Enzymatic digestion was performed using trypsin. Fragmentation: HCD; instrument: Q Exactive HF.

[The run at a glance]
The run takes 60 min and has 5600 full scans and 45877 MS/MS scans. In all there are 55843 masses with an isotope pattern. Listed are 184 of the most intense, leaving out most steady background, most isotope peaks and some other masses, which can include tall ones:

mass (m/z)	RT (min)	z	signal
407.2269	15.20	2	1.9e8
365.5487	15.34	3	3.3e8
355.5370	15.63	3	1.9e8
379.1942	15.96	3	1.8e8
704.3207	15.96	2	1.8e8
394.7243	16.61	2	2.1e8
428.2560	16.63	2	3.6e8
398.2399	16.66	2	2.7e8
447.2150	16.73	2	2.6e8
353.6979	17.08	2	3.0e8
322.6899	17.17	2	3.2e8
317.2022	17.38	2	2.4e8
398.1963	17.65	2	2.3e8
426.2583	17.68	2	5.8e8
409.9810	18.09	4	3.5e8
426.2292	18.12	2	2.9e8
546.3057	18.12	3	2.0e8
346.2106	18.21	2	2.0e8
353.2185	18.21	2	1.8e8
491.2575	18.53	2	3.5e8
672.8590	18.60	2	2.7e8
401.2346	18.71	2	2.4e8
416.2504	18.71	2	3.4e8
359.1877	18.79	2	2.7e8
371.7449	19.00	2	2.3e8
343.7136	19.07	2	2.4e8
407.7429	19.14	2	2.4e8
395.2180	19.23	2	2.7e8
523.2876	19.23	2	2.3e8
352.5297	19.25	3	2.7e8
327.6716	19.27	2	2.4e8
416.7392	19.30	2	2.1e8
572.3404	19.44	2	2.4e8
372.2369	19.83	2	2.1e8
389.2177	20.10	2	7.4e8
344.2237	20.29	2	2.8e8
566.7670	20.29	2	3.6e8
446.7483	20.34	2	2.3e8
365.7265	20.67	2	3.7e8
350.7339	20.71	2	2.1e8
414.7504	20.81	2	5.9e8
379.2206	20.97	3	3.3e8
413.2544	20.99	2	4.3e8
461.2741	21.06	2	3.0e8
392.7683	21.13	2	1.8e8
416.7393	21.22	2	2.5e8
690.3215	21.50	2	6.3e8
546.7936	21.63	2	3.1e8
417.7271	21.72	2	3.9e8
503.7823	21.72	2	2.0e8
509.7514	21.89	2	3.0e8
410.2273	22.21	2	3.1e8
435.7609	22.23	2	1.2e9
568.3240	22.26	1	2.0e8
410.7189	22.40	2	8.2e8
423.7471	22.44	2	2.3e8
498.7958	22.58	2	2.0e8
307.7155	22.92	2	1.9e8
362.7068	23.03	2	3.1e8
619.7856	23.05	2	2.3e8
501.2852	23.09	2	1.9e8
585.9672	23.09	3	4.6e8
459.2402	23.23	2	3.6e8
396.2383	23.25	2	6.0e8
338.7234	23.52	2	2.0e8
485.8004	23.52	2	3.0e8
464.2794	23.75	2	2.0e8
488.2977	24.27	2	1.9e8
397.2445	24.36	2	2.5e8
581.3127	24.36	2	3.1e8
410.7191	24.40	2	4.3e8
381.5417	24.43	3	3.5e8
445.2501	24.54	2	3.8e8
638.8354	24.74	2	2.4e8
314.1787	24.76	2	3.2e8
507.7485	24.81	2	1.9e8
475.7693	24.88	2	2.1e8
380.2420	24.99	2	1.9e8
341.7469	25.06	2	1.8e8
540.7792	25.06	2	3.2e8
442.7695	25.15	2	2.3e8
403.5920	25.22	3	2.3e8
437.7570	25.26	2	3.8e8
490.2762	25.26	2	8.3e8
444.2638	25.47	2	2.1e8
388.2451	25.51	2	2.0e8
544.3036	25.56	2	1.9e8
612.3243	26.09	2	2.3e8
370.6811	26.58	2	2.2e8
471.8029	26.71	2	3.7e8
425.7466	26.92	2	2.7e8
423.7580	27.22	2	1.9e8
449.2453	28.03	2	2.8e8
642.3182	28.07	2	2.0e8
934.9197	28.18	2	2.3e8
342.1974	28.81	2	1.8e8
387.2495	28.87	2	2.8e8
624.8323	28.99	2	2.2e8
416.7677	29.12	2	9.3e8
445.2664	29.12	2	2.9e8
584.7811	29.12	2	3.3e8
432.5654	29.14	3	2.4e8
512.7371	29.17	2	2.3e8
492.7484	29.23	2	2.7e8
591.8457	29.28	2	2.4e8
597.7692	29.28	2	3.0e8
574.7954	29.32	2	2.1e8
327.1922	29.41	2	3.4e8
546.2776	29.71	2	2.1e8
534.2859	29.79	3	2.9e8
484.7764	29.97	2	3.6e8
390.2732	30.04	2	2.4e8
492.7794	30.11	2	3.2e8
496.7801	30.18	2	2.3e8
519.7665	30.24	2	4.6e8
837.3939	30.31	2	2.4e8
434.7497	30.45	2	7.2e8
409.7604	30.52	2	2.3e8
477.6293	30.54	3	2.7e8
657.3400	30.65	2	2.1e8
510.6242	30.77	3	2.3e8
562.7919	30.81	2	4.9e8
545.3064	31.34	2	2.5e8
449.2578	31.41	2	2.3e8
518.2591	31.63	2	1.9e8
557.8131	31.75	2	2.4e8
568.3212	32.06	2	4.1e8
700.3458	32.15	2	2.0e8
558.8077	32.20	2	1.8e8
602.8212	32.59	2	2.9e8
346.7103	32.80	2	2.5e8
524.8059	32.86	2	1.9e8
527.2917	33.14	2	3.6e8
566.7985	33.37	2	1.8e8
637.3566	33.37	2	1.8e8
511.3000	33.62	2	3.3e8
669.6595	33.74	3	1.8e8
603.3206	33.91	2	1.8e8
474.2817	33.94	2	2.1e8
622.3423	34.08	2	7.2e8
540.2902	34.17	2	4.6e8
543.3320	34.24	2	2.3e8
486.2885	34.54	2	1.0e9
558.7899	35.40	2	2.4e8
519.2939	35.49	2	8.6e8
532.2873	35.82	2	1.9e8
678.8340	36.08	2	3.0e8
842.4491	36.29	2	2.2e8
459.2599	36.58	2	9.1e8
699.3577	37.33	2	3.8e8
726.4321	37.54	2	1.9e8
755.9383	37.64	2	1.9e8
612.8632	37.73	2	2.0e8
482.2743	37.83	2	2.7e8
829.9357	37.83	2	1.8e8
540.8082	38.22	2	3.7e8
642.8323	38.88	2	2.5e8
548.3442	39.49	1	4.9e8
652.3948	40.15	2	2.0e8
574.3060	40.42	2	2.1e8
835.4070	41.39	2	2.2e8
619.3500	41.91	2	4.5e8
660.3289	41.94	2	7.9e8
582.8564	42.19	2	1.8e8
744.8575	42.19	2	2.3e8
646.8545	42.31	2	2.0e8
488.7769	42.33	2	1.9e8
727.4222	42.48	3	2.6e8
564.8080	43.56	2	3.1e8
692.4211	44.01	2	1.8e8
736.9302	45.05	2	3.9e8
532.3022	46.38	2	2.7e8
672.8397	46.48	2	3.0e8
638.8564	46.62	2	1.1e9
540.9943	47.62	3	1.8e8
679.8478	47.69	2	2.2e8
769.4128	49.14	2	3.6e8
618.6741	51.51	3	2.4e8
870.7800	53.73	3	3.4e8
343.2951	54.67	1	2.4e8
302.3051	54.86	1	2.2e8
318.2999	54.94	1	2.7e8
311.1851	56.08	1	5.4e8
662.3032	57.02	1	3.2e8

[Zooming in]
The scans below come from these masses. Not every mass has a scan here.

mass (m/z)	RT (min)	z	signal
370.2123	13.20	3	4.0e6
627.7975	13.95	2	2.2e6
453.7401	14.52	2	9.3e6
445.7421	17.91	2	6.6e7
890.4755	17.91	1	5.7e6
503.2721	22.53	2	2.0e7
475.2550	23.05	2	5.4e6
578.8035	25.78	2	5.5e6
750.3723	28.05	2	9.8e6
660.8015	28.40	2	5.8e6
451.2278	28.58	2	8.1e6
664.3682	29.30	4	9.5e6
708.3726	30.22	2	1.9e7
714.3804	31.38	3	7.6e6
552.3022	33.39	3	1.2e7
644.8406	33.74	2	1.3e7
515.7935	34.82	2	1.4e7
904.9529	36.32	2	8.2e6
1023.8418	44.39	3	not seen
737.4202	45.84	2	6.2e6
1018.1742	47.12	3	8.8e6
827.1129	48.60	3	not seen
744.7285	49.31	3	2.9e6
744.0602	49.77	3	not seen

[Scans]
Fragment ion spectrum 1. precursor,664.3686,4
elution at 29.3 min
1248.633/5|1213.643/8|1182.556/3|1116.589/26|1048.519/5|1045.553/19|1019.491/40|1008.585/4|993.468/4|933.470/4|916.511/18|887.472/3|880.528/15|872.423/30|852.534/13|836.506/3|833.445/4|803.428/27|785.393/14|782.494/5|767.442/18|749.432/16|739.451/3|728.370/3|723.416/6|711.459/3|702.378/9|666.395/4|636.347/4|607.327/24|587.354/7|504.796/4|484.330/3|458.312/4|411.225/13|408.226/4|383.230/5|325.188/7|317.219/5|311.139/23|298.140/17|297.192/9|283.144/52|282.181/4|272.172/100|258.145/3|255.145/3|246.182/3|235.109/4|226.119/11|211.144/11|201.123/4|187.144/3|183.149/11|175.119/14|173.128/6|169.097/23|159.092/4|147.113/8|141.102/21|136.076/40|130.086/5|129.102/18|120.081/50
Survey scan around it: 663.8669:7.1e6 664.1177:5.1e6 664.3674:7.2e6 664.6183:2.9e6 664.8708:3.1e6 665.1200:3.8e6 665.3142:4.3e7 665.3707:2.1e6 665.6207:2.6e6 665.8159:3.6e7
ID: IGREPITIPAGVTVTVDEHNHVAVK selected as M+2 (prob. 90%)
Annotated peaks: y1-H2O+ (129.102); y1-NH3+ (130.086); y1+ (147.113); y2+ (246.182); y3+ (317.219); b6-NH3++ (325.188); b6+ (666.395); a7+ (739.451); b7-H2O+ (749.432); b7+ (767.442); a8+ (852.534); b8+ (880.528); y9+ (1048.519); y11+ (1248.633)

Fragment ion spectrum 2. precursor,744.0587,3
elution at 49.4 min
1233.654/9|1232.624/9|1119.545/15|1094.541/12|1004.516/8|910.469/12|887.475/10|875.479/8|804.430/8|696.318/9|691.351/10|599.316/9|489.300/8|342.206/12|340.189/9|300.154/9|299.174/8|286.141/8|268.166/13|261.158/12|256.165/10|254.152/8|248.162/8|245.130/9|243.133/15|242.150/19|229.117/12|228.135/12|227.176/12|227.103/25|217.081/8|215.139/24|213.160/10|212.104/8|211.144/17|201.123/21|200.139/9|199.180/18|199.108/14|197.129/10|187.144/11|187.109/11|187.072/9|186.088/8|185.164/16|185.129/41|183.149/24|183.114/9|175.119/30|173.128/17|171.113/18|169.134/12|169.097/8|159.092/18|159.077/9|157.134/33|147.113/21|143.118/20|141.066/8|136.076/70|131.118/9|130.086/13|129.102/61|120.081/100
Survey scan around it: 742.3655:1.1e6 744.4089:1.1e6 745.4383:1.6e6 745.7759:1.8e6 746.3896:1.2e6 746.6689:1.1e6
ID: ISDKTAFFLLGDLIEFGDTK (prob. 90%)
Annotated peaks: imm F (120.081); y1-H2O+ (129.102); y1-NH3+ (130.086); y1+ (147.113); a2+ (173.128); b2-H2O+ (183.114); b2+ (201.123); y2+ (248.162); internal LGD (286.141); b6-NH3++ (300.154); y6+ (696.318); b8+ (910.469); y10+ (1094.541)

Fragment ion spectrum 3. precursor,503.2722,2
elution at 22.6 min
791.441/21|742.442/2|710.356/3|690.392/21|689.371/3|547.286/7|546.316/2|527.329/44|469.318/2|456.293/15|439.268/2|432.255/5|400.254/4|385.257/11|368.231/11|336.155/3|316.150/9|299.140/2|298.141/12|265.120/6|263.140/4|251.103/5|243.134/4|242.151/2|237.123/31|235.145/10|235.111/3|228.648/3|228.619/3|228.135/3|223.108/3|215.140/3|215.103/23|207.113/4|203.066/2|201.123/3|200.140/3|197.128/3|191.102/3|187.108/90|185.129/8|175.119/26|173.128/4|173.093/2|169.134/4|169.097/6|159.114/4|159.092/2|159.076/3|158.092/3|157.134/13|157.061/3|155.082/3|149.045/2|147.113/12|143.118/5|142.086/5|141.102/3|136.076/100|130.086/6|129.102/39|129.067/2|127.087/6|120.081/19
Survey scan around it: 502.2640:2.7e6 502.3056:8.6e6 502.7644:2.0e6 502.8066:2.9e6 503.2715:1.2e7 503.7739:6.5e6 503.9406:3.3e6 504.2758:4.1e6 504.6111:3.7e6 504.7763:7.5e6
ID: DVTYAAPLR (prob. 99%)
Annotated peaks: imm Y (136.076); internal AP-CO (141.102); y1-NH3+ (158.092); internal AP (169.097); internal VT-CO (173.128); y1+ (175.119); a2+ (187.108); internal VT (201.123); b2+ (215.103); y4++ (228.648); internal TY-CO (237.123); internal TY (265.120); b3-H2O+ (298.141); b3+ (316.150); internal TYA (336.155); y3-NH3+ (368.231); y3+ (385.257); y4-NH3+ (439.268); y4+ (456.293); y5+ (527.329); y6+ (690.392); y7+ (791.441)

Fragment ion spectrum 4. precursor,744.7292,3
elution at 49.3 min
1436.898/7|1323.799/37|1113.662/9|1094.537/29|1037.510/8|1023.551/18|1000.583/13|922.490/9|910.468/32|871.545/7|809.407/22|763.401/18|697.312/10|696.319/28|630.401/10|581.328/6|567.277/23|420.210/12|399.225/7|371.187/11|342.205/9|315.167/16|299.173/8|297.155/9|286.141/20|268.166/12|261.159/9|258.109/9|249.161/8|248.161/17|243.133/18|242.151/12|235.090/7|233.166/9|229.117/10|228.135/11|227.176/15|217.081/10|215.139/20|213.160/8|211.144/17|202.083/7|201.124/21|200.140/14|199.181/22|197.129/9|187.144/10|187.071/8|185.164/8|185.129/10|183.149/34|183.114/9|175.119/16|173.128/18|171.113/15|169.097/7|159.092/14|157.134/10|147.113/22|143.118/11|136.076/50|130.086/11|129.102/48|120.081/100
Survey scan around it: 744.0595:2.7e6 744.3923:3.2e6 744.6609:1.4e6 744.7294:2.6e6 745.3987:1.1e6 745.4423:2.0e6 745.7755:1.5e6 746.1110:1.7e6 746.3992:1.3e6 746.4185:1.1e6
ID: ISDKTAFFLLGDLIEFGDTK selected as M+2 (prob. 99%)
Annotated peaks: imm F (120.081); y1-H2O+ (129.102); y1-NH3+ (130.086); y1+ (147.113); a2+ (173.128); b2-H2O+ (183.114); b2+ (201.124); y2+ (248.161); internal LGD (286.141); internal DLI (342.205); internal LLGD (399.225); y4+ (420.210); y5+ (567.277); y6+ (696.319); b7+ (763.401); y7+ (809.407); b8+ (910.468); y8+ (922.490); b9+ (1023.551); y9+ (1037.510); y10+ (1094.537)

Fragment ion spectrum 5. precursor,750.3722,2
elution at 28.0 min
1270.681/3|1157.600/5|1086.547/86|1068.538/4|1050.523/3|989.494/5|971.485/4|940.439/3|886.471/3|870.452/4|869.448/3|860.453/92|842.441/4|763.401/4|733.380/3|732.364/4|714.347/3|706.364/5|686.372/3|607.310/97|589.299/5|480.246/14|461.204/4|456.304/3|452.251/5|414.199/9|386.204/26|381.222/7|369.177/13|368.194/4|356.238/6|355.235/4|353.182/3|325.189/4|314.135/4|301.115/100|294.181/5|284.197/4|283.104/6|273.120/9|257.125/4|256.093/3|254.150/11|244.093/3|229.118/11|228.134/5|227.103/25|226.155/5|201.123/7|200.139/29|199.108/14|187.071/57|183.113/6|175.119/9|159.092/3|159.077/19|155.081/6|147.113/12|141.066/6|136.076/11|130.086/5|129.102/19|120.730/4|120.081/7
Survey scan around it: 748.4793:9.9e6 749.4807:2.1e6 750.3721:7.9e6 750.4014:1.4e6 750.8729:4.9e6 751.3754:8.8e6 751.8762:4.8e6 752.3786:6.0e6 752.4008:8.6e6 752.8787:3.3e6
ID: GENIPEPGVPESFK (prob. 99%)
Annotated peaks: imm F (120.081); y1-H2O+ (129.102); y1-NH3+ (130.086); y1+ (147.113); internal PG (155.081); a2+ (159.077); b2+ (187.071); internal PE-CO (199.108); internal NI-CO (200.139); internal PE (227.103); internal NI (228.134); internal EN (244.093); internal PGV (254.150); a3+ (273.120); b3-H2O+ (283.104); y2+ (294.181); b3+ (301.115); internal PES (314.135); internal NIP (325.189); a4+ (386.204); b4+ (414.199); internal PESF (461.204); internal PEPGV (480.246); y5-H2O+ (589.299); y5+ (607.310); y7+ (763.401); y8-H2O+ (842.441); y8+ (860.453); y9-H2O+ (971.485); y9+ (989.494); y10-H2O+ (1068.538); y10+ (1086.547)

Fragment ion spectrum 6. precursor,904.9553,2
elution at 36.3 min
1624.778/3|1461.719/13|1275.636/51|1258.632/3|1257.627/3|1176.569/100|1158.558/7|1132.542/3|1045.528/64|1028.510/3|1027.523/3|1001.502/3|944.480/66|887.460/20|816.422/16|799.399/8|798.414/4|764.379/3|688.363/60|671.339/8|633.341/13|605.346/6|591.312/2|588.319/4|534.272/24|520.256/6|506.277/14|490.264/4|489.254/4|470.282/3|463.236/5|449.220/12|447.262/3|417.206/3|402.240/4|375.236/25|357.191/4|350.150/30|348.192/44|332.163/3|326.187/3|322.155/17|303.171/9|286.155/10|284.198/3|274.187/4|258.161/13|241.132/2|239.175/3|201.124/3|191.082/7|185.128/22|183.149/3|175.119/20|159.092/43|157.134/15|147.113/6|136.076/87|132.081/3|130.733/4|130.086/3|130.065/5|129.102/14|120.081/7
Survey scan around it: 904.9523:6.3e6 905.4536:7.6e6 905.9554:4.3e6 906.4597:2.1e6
ID: ALYWVMTGAQPTDTVR (prob. 99%)
Annotated peaks: imm Y (136.076); a2+ (157.134); imm W (159.092); y1+ (175.119); b2+ (185.128); internal TV (201.124); internal WV-CO (258.161); y2+ (274.187); internal WV (286.155); internal YW-CO (322.155); internal VMT (332.163); b3+ (348.192); internal YW (350.150); y3+ (375.236); internal YWV (449.220); internal LYW (463.236); y4+ (490.264); a4+ (506.277); b4+ (534.272); y5+ (591.312); a5+ (605.346); b5+ (633.341); y6-NH3+ (671.339); y6+ (688.363); b6+ (764.379); y7-H2O+ (798.414); y7-NH3+ (799.399); y7+ (816.422); y8+ (887.460); y9+ (944.480); y10-H2O+ (1027.523); y10-NH3+ (1028.510); y10+ (1045.528); y11-H2O+ (1158.558); y11+ (1176.569); y12-H2O+ (1257.627); y12-H2O+ M+1 (1258.632); y12+ (1275.636); y13+ (1461.719); y14+ (1624.778)

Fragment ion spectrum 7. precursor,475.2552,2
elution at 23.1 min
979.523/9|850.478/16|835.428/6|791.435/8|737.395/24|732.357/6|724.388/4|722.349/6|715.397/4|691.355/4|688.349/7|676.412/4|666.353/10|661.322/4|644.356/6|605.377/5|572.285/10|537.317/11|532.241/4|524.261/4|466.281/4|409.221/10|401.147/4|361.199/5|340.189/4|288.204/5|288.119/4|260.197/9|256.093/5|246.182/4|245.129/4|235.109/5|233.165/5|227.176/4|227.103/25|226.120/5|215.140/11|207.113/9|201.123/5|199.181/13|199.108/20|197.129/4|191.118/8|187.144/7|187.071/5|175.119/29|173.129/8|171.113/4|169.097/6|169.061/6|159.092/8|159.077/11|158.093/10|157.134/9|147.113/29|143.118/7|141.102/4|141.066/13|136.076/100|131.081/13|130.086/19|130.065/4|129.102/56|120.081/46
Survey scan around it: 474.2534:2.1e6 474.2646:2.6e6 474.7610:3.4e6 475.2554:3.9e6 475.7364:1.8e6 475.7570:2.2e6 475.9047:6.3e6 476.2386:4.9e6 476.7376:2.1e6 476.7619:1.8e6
ID: GTDATMLIK (prob. 99%)
Annotated peaks: y1-H2O+ (129.102); y1-NH3+ (130.086); a2+ (131.081); b2-H2O+ (141.066); y1+ (147.113); b2+ (159.077); b3-H2O+ (256.093); y2+ (260.197); y6+ (676.412); y7+ (791.435)
Another precursor seems to contribute: EGYPEIAEAYKR/3 at m/z 475.91, with y1+ (175.119); b2+ (187.071); y3+ (466.281); y4+ (537.317); y6+ (737.395); y7+ (850.478); y8+ (979.523)

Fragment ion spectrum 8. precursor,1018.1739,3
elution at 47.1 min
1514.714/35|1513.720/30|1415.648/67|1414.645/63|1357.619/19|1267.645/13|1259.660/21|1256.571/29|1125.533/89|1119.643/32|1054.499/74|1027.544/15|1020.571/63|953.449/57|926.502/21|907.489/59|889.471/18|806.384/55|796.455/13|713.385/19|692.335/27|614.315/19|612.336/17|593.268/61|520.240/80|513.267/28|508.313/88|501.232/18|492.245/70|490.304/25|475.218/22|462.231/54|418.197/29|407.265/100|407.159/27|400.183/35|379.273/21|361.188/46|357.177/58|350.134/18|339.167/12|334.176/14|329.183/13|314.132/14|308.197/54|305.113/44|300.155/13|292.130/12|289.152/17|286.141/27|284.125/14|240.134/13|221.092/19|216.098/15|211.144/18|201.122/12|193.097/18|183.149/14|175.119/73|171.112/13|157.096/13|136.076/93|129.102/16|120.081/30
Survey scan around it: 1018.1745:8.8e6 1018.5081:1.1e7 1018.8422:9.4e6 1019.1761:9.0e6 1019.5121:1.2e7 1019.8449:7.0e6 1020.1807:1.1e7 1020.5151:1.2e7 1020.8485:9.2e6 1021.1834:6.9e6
ID: ADLGYPPLVTPSSQIVGTMATFNVMTGER (prob. 99%)
Annotated peaks: imm F (120.081); internal VG-CO (129.102); imm Y (136.076); internal VG (157.096); internal LG (171.112); y1+ (175.119); internal PL-CO (183.149); internal GY-CO (193.097); internal VT (201.122); internal PL (211.144); internal SQ (216.098); internal GY (221.092); internal DLG (286.141); b3+ (300.155); internal PPL (308.197); a4+ (329.183); internal LGY (334.176); b4-H2O+ (339.167); b4+ (357.177); y3+ (361.188); internal PSSQ (400.183); internal PPLV (407.265); y4+ (462.231); a5+ (492.245); internal PPLVT (508.313); internal PSSQI (513.267); b5+ (520.240); y5+ (593.268); internal PSSQIV (612.336); y6+ (692.335); y7+ (806.384); b9+ (926.502); y8+ (953.449); b10+ (1027.544); y9+ (1054.499); y10+ (1125.533); y11+ (1256.571); y12+ (1357.619); y13+ (1414.645); y13+ M+1 (1415.648); y14+ (1513.720); y14+ M+1 (1514.714)

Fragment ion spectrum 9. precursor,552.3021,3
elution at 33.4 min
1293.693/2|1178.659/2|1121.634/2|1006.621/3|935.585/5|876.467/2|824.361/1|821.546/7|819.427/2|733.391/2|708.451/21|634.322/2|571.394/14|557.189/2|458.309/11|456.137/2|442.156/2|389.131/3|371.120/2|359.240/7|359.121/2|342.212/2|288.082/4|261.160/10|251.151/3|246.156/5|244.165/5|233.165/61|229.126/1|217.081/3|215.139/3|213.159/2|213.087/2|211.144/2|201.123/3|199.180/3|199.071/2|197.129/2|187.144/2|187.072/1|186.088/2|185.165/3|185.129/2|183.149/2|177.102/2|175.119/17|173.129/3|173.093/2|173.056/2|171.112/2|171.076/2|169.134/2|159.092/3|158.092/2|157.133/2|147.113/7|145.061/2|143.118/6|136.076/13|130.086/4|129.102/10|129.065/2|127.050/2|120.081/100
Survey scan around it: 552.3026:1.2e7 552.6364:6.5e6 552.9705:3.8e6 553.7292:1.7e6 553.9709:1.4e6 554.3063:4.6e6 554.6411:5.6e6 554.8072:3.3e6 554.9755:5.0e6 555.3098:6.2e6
ID: FITNGDADIHLVLAR (prob. 99%)
Annotated peaks: imm F (120.081); internal GD-CO (145.061); internal LA-CO (157.133); y1-NH3+ (158.092); internal GD (173.056); y1+ (175.119); internal LA (185.129); internal LV-CO (185.165); internal DA (187.072); internal IT-CO (187.144); internal IT-H2O (197.129); internal LV (213.159); internal IT (215.139); a2+ (233.165); y2+ (246.156); internal IH (251.151); b2+ (261.160); y3-NH3+ (342.212); internal GDAD (359.121); y3+ (359.240); y4+ (458.309); y5+ (571.394); y6+ (708.451); y12+ (1293.693)

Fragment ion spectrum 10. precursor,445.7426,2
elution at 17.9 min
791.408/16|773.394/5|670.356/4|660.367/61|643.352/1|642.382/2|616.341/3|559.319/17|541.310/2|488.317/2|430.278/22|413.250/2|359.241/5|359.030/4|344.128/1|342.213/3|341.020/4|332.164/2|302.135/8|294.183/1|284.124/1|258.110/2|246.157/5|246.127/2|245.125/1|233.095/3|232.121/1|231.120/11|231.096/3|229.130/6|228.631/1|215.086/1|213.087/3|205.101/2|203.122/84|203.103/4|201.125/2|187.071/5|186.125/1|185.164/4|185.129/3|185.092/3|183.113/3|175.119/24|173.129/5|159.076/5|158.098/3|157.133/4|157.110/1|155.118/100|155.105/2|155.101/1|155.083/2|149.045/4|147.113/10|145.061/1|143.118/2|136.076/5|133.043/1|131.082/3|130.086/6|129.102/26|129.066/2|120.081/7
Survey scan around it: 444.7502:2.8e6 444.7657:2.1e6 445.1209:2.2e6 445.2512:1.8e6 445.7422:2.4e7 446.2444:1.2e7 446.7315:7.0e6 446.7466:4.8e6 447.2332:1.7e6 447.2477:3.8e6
ID: VMTEALAR (prob. 99%)
Annotated peaks: y1-H2O+ (157.110); internal AL-CO (157.133); y1+ (175.119); internal AL (185.129); internal TE-CO (203.103); a2+ (203.122); internal MT-CO (205.101); internal TE-H2O (213.087); internal MT-H2O (215.086); y2-NH3+ (229.130); internal TE (231.096); internal MT (233.095); y2+ (246.157); internal TEA-H2O (284.124); internal TEA (302.135); b3+ (332.164); y3-NH3+ (342.213); y3+ (359.241); y4-NH3+ (413.250); y4+ (430.278); y5-H2O+ (541.310); y5+ (559.319); y6+ (660.367); y7-H2O+ (773.394); y7+ (791.408)

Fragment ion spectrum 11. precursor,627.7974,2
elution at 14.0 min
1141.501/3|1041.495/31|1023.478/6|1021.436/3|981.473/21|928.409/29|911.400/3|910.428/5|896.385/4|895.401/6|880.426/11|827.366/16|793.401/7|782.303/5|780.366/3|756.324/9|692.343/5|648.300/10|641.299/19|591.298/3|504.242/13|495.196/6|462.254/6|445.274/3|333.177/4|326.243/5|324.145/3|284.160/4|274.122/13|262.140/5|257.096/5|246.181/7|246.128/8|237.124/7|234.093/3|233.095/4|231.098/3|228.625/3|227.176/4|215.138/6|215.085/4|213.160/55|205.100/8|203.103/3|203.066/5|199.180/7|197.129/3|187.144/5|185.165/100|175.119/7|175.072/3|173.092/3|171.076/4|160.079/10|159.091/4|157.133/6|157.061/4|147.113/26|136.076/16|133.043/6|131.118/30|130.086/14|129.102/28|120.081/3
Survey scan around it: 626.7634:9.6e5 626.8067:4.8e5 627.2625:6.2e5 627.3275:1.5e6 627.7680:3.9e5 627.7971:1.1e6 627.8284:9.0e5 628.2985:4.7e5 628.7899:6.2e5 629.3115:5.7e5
ID: LC(cam)TSTTESEVK (prob. 99%)
Annotated peaks: y1-H2O+ (129.102); y1-NH3+ (130.086); imm C(cam) (133.043); y1+ (147.113); a2+ (246.128); y2+ (246.181); b2+ (274.122); y4+ (462.254); y5+ (591.298); y6+ (692.343); y7+ (793.401); y8+ (880.426); y9+ (981.473); y10+ (1141.501)

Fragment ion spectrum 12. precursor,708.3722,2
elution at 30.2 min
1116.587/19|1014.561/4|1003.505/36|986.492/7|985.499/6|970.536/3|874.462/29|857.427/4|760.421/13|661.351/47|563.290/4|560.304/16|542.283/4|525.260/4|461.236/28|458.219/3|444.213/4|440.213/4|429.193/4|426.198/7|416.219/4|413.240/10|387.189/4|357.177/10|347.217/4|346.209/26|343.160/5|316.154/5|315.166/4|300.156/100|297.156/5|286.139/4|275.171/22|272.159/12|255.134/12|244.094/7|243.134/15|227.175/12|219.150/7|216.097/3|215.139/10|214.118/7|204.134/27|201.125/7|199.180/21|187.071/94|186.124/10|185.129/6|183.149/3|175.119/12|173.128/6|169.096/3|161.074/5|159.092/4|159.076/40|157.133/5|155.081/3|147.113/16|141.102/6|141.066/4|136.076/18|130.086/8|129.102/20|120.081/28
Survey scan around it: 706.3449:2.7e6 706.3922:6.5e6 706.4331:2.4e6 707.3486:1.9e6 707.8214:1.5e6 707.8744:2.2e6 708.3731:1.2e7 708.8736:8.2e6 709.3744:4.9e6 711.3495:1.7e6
ID: DALLENVTVAADGK (prob. 98%)
Annotated peaks: y1-H2O+ (129.102); y1-NH3+ (130.086); y1+ (147.113); internal AL-CO (157.133); a2+ (159.076); internal VT-CO (173.128); internal AL (185.129); y2-H2O+ (186.124); b2+ (187.071); internal LL-CO (199.180); internal VT (201.125); y2+ (204.134); internal NV (214.118); internal LE-CO (215.139); internal EN-CO (216.097); internal LL (227.175); internal LE (243.134); internal EN (244.094); a3+ (272.159); internal NVT-H2O (297.156); b3+ (300.156); internal NVT (315.166); internal ENV (343.160); internal LEN (357.177); b4+ (413.240); y5-NH3+ (444.213); y5+ (461.236); b5+ (542.283); y6+ (560.304); y7+ (661.351); y8+ (760.421); y9+ (874.462); y10-H2O+ (985.499); y10+ (1003.505); y11+ (1116.587)

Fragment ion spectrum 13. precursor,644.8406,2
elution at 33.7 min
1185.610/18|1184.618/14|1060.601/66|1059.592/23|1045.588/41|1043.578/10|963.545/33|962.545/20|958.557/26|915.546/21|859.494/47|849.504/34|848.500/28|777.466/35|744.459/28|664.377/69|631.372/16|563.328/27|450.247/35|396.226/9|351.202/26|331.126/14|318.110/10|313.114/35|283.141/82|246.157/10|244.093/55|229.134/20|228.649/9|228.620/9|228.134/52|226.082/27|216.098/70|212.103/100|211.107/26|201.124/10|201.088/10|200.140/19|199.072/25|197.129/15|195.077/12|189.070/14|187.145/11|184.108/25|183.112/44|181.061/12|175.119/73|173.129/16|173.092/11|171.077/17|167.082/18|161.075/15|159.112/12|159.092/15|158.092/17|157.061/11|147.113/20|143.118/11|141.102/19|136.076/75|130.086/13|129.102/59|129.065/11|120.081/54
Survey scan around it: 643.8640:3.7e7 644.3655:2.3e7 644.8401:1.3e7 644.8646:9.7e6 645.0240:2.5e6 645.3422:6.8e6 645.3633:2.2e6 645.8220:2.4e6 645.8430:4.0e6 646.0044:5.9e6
ID: NESVDLTEIIR (prob. 99%)
Annotated peaks: y1-NH3+ (158.092); y1+ (175.119); a2+ (216.098); b2-H2O+ (226.082); b2+ (244.093); b3-H2O+ (313.114); b3+ (331.126); y5+ (631.372); y6+ (744.459); y7+ (859.494); y8+ (958.557); y9+ (1045.588)

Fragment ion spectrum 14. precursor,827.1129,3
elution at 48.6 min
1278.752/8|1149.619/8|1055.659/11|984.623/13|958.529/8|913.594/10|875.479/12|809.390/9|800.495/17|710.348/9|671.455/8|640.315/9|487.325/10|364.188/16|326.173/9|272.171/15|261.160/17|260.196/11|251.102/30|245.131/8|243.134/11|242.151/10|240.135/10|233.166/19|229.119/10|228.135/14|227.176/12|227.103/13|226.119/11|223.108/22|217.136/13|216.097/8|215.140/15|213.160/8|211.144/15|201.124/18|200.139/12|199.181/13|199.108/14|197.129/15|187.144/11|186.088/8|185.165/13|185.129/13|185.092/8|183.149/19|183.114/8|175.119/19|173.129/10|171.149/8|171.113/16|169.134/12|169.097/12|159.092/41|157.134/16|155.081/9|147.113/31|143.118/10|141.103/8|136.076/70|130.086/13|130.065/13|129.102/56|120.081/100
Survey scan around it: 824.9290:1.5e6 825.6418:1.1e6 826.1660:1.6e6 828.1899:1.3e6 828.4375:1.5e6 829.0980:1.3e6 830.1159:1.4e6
ID: SYIFQASNTPAATAAAIEALNILK selected as M+1 (prob. 90%)
Annotated peaks: imm F (120.081); y1-H2O+ (129.102); y1-NH3+ (130.086); imm Y (136.076); y1+ (147.113); y3++ (187.144); a2+ (223.108); internal PAA (240.135); b2+ (251.102); y2+ (260.196); b3+ (364.188); y4+ (487.325); y6+ (671.455); b6+ (710.348); y7+ (800.495); y9+ (984.623); y10+ (1055.659)

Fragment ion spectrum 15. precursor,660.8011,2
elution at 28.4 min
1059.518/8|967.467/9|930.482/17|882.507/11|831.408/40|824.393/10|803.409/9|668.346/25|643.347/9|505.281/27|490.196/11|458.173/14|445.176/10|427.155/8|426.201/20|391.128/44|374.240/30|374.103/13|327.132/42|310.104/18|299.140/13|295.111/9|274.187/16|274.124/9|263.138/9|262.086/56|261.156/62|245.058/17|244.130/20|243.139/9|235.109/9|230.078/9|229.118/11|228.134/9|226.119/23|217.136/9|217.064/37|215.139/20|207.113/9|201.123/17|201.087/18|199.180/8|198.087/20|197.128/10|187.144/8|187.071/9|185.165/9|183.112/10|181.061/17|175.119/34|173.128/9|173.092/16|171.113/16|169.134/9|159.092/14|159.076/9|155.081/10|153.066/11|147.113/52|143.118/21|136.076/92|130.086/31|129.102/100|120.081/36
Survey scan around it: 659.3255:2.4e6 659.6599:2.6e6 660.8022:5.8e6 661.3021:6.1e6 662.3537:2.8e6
ID: M(ox)NEVYYMLNK (prob. 99%)
Annotated peaks: y1-H2O+ (129.102); y1-NH3+ (130.086); imm Y (136.076); y1+ (147.113); b2-CH4SO+ (198.087); internal EV-CO (201.123); internal LN (228.134); internal EV (229.118); y2-NH3+ (244.130); b2-NH3+ (245.058); y2+ (261.156); b2+ (262.086); internal VY (263.138); internal YM (295.111); b3-CH4SO+ (327.132); b3-NH3+ (374.103); y3+ (374.240); b3+ (391.128); b4-CH4SO+ (426.201); internal YYM (458.173); b4+ (490.196); y4+ (505.281); y5+ (668.346); y6+ (831.408); y7+ (930.482); y8+ (1059.518)

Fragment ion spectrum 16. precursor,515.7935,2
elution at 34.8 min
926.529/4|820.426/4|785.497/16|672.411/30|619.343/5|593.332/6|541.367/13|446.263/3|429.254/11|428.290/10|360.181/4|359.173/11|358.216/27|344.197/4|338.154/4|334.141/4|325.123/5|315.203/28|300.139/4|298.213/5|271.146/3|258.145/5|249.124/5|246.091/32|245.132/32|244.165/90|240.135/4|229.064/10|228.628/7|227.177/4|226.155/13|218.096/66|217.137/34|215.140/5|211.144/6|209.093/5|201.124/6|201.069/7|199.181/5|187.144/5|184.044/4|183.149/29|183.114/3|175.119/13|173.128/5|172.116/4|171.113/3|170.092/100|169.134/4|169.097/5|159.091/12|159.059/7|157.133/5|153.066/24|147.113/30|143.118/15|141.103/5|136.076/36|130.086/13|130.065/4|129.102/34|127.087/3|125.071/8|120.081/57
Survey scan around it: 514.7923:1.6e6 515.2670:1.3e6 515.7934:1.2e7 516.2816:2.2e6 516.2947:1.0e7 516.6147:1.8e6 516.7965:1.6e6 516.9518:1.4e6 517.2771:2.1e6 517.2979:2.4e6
ID: NMIMILAPK (prob. 99%)
Annotated peaks: y1-H2O+ (129.102); y1-NH3+ (130.086); y1+ (147.113); a2+ (218.096); y2-H2O+ (226.155); b2-NH3+ (229.064); y2+ (244.165); b2+ (246.091); internal ILA (298.213); y3+ (315.203); internal IMI (358.216); b3+ (359.173); y4+ (428.290); internal MILA (429.254); y5+ (541.367); y6+ (672.411); y7+ (785.497)

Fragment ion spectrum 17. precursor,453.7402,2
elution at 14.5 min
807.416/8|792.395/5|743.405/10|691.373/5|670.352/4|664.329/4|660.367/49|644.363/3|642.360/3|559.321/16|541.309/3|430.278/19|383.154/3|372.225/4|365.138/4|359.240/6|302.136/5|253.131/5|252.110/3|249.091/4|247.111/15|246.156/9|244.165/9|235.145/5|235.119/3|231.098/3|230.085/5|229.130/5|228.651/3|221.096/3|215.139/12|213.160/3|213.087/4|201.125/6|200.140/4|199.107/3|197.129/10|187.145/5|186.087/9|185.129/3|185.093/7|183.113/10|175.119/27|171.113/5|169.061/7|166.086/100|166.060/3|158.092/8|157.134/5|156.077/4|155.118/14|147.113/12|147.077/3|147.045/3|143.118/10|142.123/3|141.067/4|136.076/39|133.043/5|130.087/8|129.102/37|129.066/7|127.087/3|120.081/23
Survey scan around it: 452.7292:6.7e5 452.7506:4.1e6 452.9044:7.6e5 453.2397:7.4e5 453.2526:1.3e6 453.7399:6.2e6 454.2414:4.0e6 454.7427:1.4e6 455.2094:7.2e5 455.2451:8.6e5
Relative to scan 10, the neutral mass is about 16.00 Da heavier. Recurring here: that scan's y1+, y2+, y3+, y4+, y5+ and y6+.
ID: VM(ox)TEALAR (prob. 99%)
Annotated peaks: y1-NH3+ (158.092); y1+ (175.119); b2-CH4SO+ (183.113); y2-NH3+ (229.130); y2+ (246.156); b2+ (247.111); internal TEA (302.136); y3+ (359.240); y4+ (430.278); y5-H2O+ (541.309); y5+ (559.321); y6-H2O+ (642.360); y6+ (660.367); y7-CH4SO+ (743.405)

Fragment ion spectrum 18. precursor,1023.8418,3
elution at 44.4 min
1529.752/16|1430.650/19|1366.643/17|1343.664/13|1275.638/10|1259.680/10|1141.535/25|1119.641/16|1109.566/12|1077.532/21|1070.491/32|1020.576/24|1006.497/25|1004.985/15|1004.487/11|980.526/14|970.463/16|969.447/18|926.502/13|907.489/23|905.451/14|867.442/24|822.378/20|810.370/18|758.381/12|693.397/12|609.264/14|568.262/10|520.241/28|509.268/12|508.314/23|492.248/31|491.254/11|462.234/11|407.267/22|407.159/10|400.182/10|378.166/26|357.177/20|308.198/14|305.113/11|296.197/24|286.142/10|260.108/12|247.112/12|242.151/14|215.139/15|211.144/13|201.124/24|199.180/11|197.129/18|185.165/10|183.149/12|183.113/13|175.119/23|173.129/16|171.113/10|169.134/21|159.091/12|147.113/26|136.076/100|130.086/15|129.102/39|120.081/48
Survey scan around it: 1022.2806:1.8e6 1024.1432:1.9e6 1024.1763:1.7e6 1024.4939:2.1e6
ID: ADLGYPPLVTPSSQIVGTMATFNVM(ox)TGER selected as M+1 (prob. 90%)
Annotated peaks: imm F (120.081); imm Y (136.076); y1+ (175.119); internal DLG (286.142); internal PPL (308.198); b4+ (357.177); internal PSSQ (400.182); internal PPLV (407.267); y4+ (462.234); a5+ (492.248); internal PPLVT (508.314); b5+ (520.241); y5+ (609.264); y7-CH4SO+ (758.381); y7+ (822.378); y8-CH4SO+ (905.451); b9+ (926.502); y8+ (969.447); y9-CH4SO+ (1006.497); y9+ (1070.491); y10-CH4SO+ (1077.532); y10+ (1141.535); y13-CH4SO+ (1366.643); y13+ (1430.650)

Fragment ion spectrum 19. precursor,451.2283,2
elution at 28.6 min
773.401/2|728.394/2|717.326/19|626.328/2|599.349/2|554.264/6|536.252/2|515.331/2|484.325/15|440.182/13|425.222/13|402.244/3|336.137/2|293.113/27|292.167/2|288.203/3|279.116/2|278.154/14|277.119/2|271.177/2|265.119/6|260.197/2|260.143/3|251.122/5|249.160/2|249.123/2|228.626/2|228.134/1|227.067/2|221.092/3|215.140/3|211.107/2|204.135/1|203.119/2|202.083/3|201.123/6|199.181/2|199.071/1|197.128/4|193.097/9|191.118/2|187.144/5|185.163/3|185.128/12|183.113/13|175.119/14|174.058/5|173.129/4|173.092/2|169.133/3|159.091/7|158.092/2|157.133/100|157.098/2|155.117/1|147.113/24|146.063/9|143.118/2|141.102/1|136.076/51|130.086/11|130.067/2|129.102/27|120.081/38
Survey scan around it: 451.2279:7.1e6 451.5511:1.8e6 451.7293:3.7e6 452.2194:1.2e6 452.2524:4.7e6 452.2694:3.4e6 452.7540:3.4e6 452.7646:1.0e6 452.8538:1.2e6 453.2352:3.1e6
ID: (ac)-MEDPVIR (prob. 75%)
Annotated peaks: a1+ (146.063); y1-NH3+ (158.092); b1+ (174.058); y1+ (175.119); y2-NH3+ (271.177); y2+ (288.203); y4+ (484.325); y5+ (599.349); y6+ (728.394)

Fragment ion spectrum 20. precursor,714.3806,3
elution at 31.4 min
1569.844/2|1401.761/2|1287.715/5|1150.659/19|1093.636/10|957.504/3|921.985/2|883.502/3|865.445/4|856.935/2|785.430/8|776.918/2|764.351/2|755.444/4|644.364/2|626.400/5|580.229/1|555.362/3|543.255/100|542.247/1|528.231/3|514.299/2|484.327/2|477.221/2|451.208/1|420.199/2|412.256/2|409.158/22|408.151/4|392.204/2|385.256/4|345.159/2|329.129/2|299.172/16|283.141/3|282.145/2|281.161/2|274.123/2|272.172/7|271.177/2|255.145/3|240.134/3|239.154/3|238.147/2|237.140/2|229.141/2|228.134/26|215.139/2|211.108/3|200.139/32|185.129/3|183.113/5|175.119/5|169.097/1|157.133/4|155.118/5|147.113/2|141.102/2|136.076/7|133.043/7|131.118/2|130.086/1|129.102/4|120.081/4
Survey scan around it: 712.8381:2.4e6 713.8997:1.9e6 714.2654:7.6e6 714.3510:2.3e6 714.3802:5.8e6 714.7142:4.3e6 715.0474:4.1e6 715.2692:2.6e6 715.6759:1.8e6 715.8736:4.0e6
ID: NLALC(cam)PANHGPLQEAAVIPR (prob. 99%)
Annotated peaks: imm C(cam) (133.043); internal PA-CO (141.102); internal LA-CO (157.133); internal PA (169.097); y1+ (175.119); internal LA (185.129); a2+ (200.139); b2-NH3+ (211.108); b2+ (228.134); b2+ M+1 (229.141); y2-NH3+ (255.145); a3+ (271.177); y2+ (272.172); internal LC(cam) (274.123); b3-H2O+ (281.161); b3-NH3+ (282.145); internal PAN (283.141); b3+ (299.172); internal C(cam)PA (329.129); internal ALC(cam) (345.159); y3+ (385.256); b4+ (412.256); internal PANH (420.199); internal PANHG (477.221); y4+ (484.327); y5+ (555.362); y6+ (626.400); y12++ (644.364); y7+ (755.444); y15-NH3++ (776.918); y15++ (785.430); y16-NH3++ (856.935); y16++ (865.445); y8+ (883.502); y17++ (921.985); y18++ (957.504); y10+ (1093.636); y11+ (1150.659); y12+ (1287.715); y13+ (1401.761); y15+ (1569.844)

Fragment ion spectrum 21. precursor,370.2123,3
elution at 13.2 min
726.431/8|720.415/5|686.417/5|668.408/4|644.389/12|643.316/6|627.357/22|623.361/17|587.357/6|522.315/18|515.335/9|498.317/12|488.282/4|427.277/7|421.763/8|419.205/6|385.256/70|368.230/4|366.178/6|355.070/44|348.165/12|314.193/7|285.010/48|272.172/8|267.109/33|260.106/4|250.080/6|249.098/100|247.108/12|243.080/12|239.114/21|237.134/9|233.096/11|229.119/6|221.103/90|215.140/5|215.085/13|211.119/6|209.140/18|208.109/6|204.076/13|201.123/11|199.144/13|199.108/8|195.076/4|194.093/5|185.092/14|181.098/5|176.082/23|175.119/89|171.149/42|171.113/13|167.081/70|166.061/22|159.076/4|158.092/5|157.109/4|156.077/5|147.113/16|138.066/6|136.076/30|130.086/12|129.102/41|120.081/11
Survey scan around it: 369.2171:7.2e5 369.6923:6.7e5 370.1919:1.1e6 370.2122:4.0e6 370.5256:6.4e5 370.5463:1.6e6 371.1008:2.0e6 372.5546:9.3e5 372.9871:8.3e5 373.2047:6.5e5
ID: EHVVEALRR (prob. 99%)
Annotated peaks: y1-H2O+ (157.109); y1-NH3+ (158.092); y1+ (175.119); a2+ (239.114); b2-H2O+ (249.098); b2+ (267.109); y2-NH3+ (314.193); b3-H2O+ (348.165); b3+ (366.178); y7++ (421.763); y3-NH3+ (427.277); y4-NH3+ (498.317); y4+ (515.335); y5-NH3+ (627.357); y5+ (644.389); y6-NH3+ (726.431)

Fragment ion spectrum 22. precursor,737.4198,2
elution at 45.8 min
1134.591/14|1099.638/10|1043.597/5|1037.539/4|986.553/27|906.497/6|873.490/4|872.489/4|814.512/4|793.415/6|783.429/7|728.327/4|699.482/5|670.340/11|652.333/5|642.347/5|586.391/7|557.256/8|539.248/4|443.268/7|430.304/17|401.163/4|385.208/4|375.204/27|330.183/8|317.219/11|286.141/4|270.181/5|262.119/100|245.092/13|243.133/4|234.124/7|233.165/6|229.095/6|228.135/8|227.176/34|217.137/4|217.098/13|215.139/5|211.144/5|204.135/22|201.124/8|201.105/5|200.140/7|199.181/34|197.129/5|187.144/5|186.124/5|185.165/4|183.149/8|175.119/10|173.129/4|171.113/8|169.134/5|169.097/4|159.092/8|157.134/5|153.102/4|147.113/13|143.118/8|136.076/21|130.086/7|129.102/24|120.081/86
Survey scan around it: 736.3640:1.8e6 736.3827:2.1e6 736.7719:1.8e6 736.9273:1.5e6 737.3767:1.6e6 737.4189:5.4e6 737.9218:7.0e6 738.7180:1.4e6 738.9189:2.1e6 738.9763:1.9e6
ID: FNLIGDDLGVLIGK (prob. 99%)
Annotated peaks: imm F (120.081); y1-H2O+ (129.102); y1-NH3+ (130.086); internal IG-CO (143.118); y1+ (147.113); internal IG (171.113); y2-H2O+ (186.124); internal LI-CO (199.181); internal NL-CO (200.140); y2+ (204.135); internal LI (227.176); internal NL (228.135); a2+ (234.124); b2-NH3+ (245.092); b2+ (262.119); internal LGV (270.181); internal IGD (286.141); y3+ (317.219); b3+ (375.204); internal DLGV (385.208); y4+ (430.304); y6+ (586.391); y7+ (699.482); y8+ (814.512); y10+ (986.553); y11+ (1099.638)

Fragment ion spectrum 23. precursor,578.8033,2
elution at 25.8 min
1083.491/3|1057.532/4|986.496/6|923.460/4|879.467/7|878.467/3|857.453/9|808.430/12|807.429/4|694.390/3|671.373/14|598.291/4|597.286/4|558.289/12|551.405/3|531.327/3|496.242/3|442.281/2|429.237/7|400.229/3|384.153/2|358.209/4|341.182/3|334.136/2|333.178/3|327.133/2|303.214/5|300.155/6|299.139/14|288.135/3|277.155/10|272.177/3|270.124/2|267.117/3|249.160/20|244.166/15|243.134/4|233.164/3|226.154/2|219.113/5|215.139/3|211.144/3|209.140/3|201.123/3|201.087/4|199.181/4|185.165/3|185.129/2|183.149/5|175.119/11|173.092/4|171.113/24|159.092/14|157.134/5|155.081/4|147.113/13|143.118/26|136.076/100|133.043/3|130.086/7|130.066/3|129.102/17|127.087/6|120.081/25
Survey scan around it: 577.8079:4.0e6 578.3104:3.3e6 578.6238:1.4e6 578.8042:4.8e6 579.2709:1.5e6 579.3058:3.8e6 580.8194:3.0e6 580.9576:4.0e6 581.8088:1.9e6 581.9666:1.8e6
ID: VAEWLEANPK (prob. 99%)
Annotated peaks: y1-H2O+ (129.102); y1-NH3+ (130.086); a2+ (143.118); y1+ (147.113); imm W (159.092); b2+ (171.113); y2-H2O+ (226.154); y2+ (244.166); b3+ (300.155); y3-NH3+ (341.182); y3+ (358.209); y5+ (558.289); y6+ (671.373); y7+ (857.453); y8+ (986.496); y9+ (1057.532)

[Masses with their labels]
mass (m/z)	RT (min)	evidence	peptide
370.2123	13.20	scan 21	EHVVEALRR
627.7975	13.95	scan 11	LC(cam)TSTTESEVK
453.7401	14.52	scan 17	VM(ox)TEALAR
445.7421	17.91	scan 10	VMTEALAR
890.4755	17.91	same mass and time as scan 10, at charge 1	VMTEALAR
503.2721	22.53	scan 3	DVTYAAPLR
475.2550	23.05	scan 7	GTDATMLIK
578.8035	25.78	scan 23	VAEWLEANPK
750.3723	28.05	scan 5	GENIPEPGVPESFK
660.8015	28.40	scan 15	M(ox)NEVYYMLNK
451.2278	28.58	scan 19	(ac)-MEDPVIR (uncertain)
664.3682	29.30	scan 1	IGREPITIPAGVTVTVDEHNHVAVK selected as M+2
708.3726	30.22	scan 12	DALLENVTVAADGK
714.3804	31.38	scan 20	NLALC(cam)PANHGPLQEAAVIPR
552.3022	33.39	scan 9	FITNGDADIHLVLAR
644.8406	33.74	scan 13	NESVDLTEIIR
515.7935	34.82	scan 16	NMIMILAPK
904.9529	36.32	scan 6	ALYWVMTGAQPTDTVR
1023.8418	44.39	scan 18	ADLGYPPLVTPSSQIVGTMATFNVM(ox)TGER selected as M+1
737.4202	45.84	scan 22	FNLIGDDLGVLIGK
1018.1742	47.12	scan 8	ADLGYPPLVTPSSQIVGTMATFNVMTGER
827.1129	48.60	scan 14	SYIFQASNTPAATAAAIEALNILK selected as M+1
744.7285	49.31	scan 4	ISDKTAFFLLGDLIEFGDTK selected as M+2
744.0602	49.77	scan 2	ISDKTAFFLLGDLIEFGDTK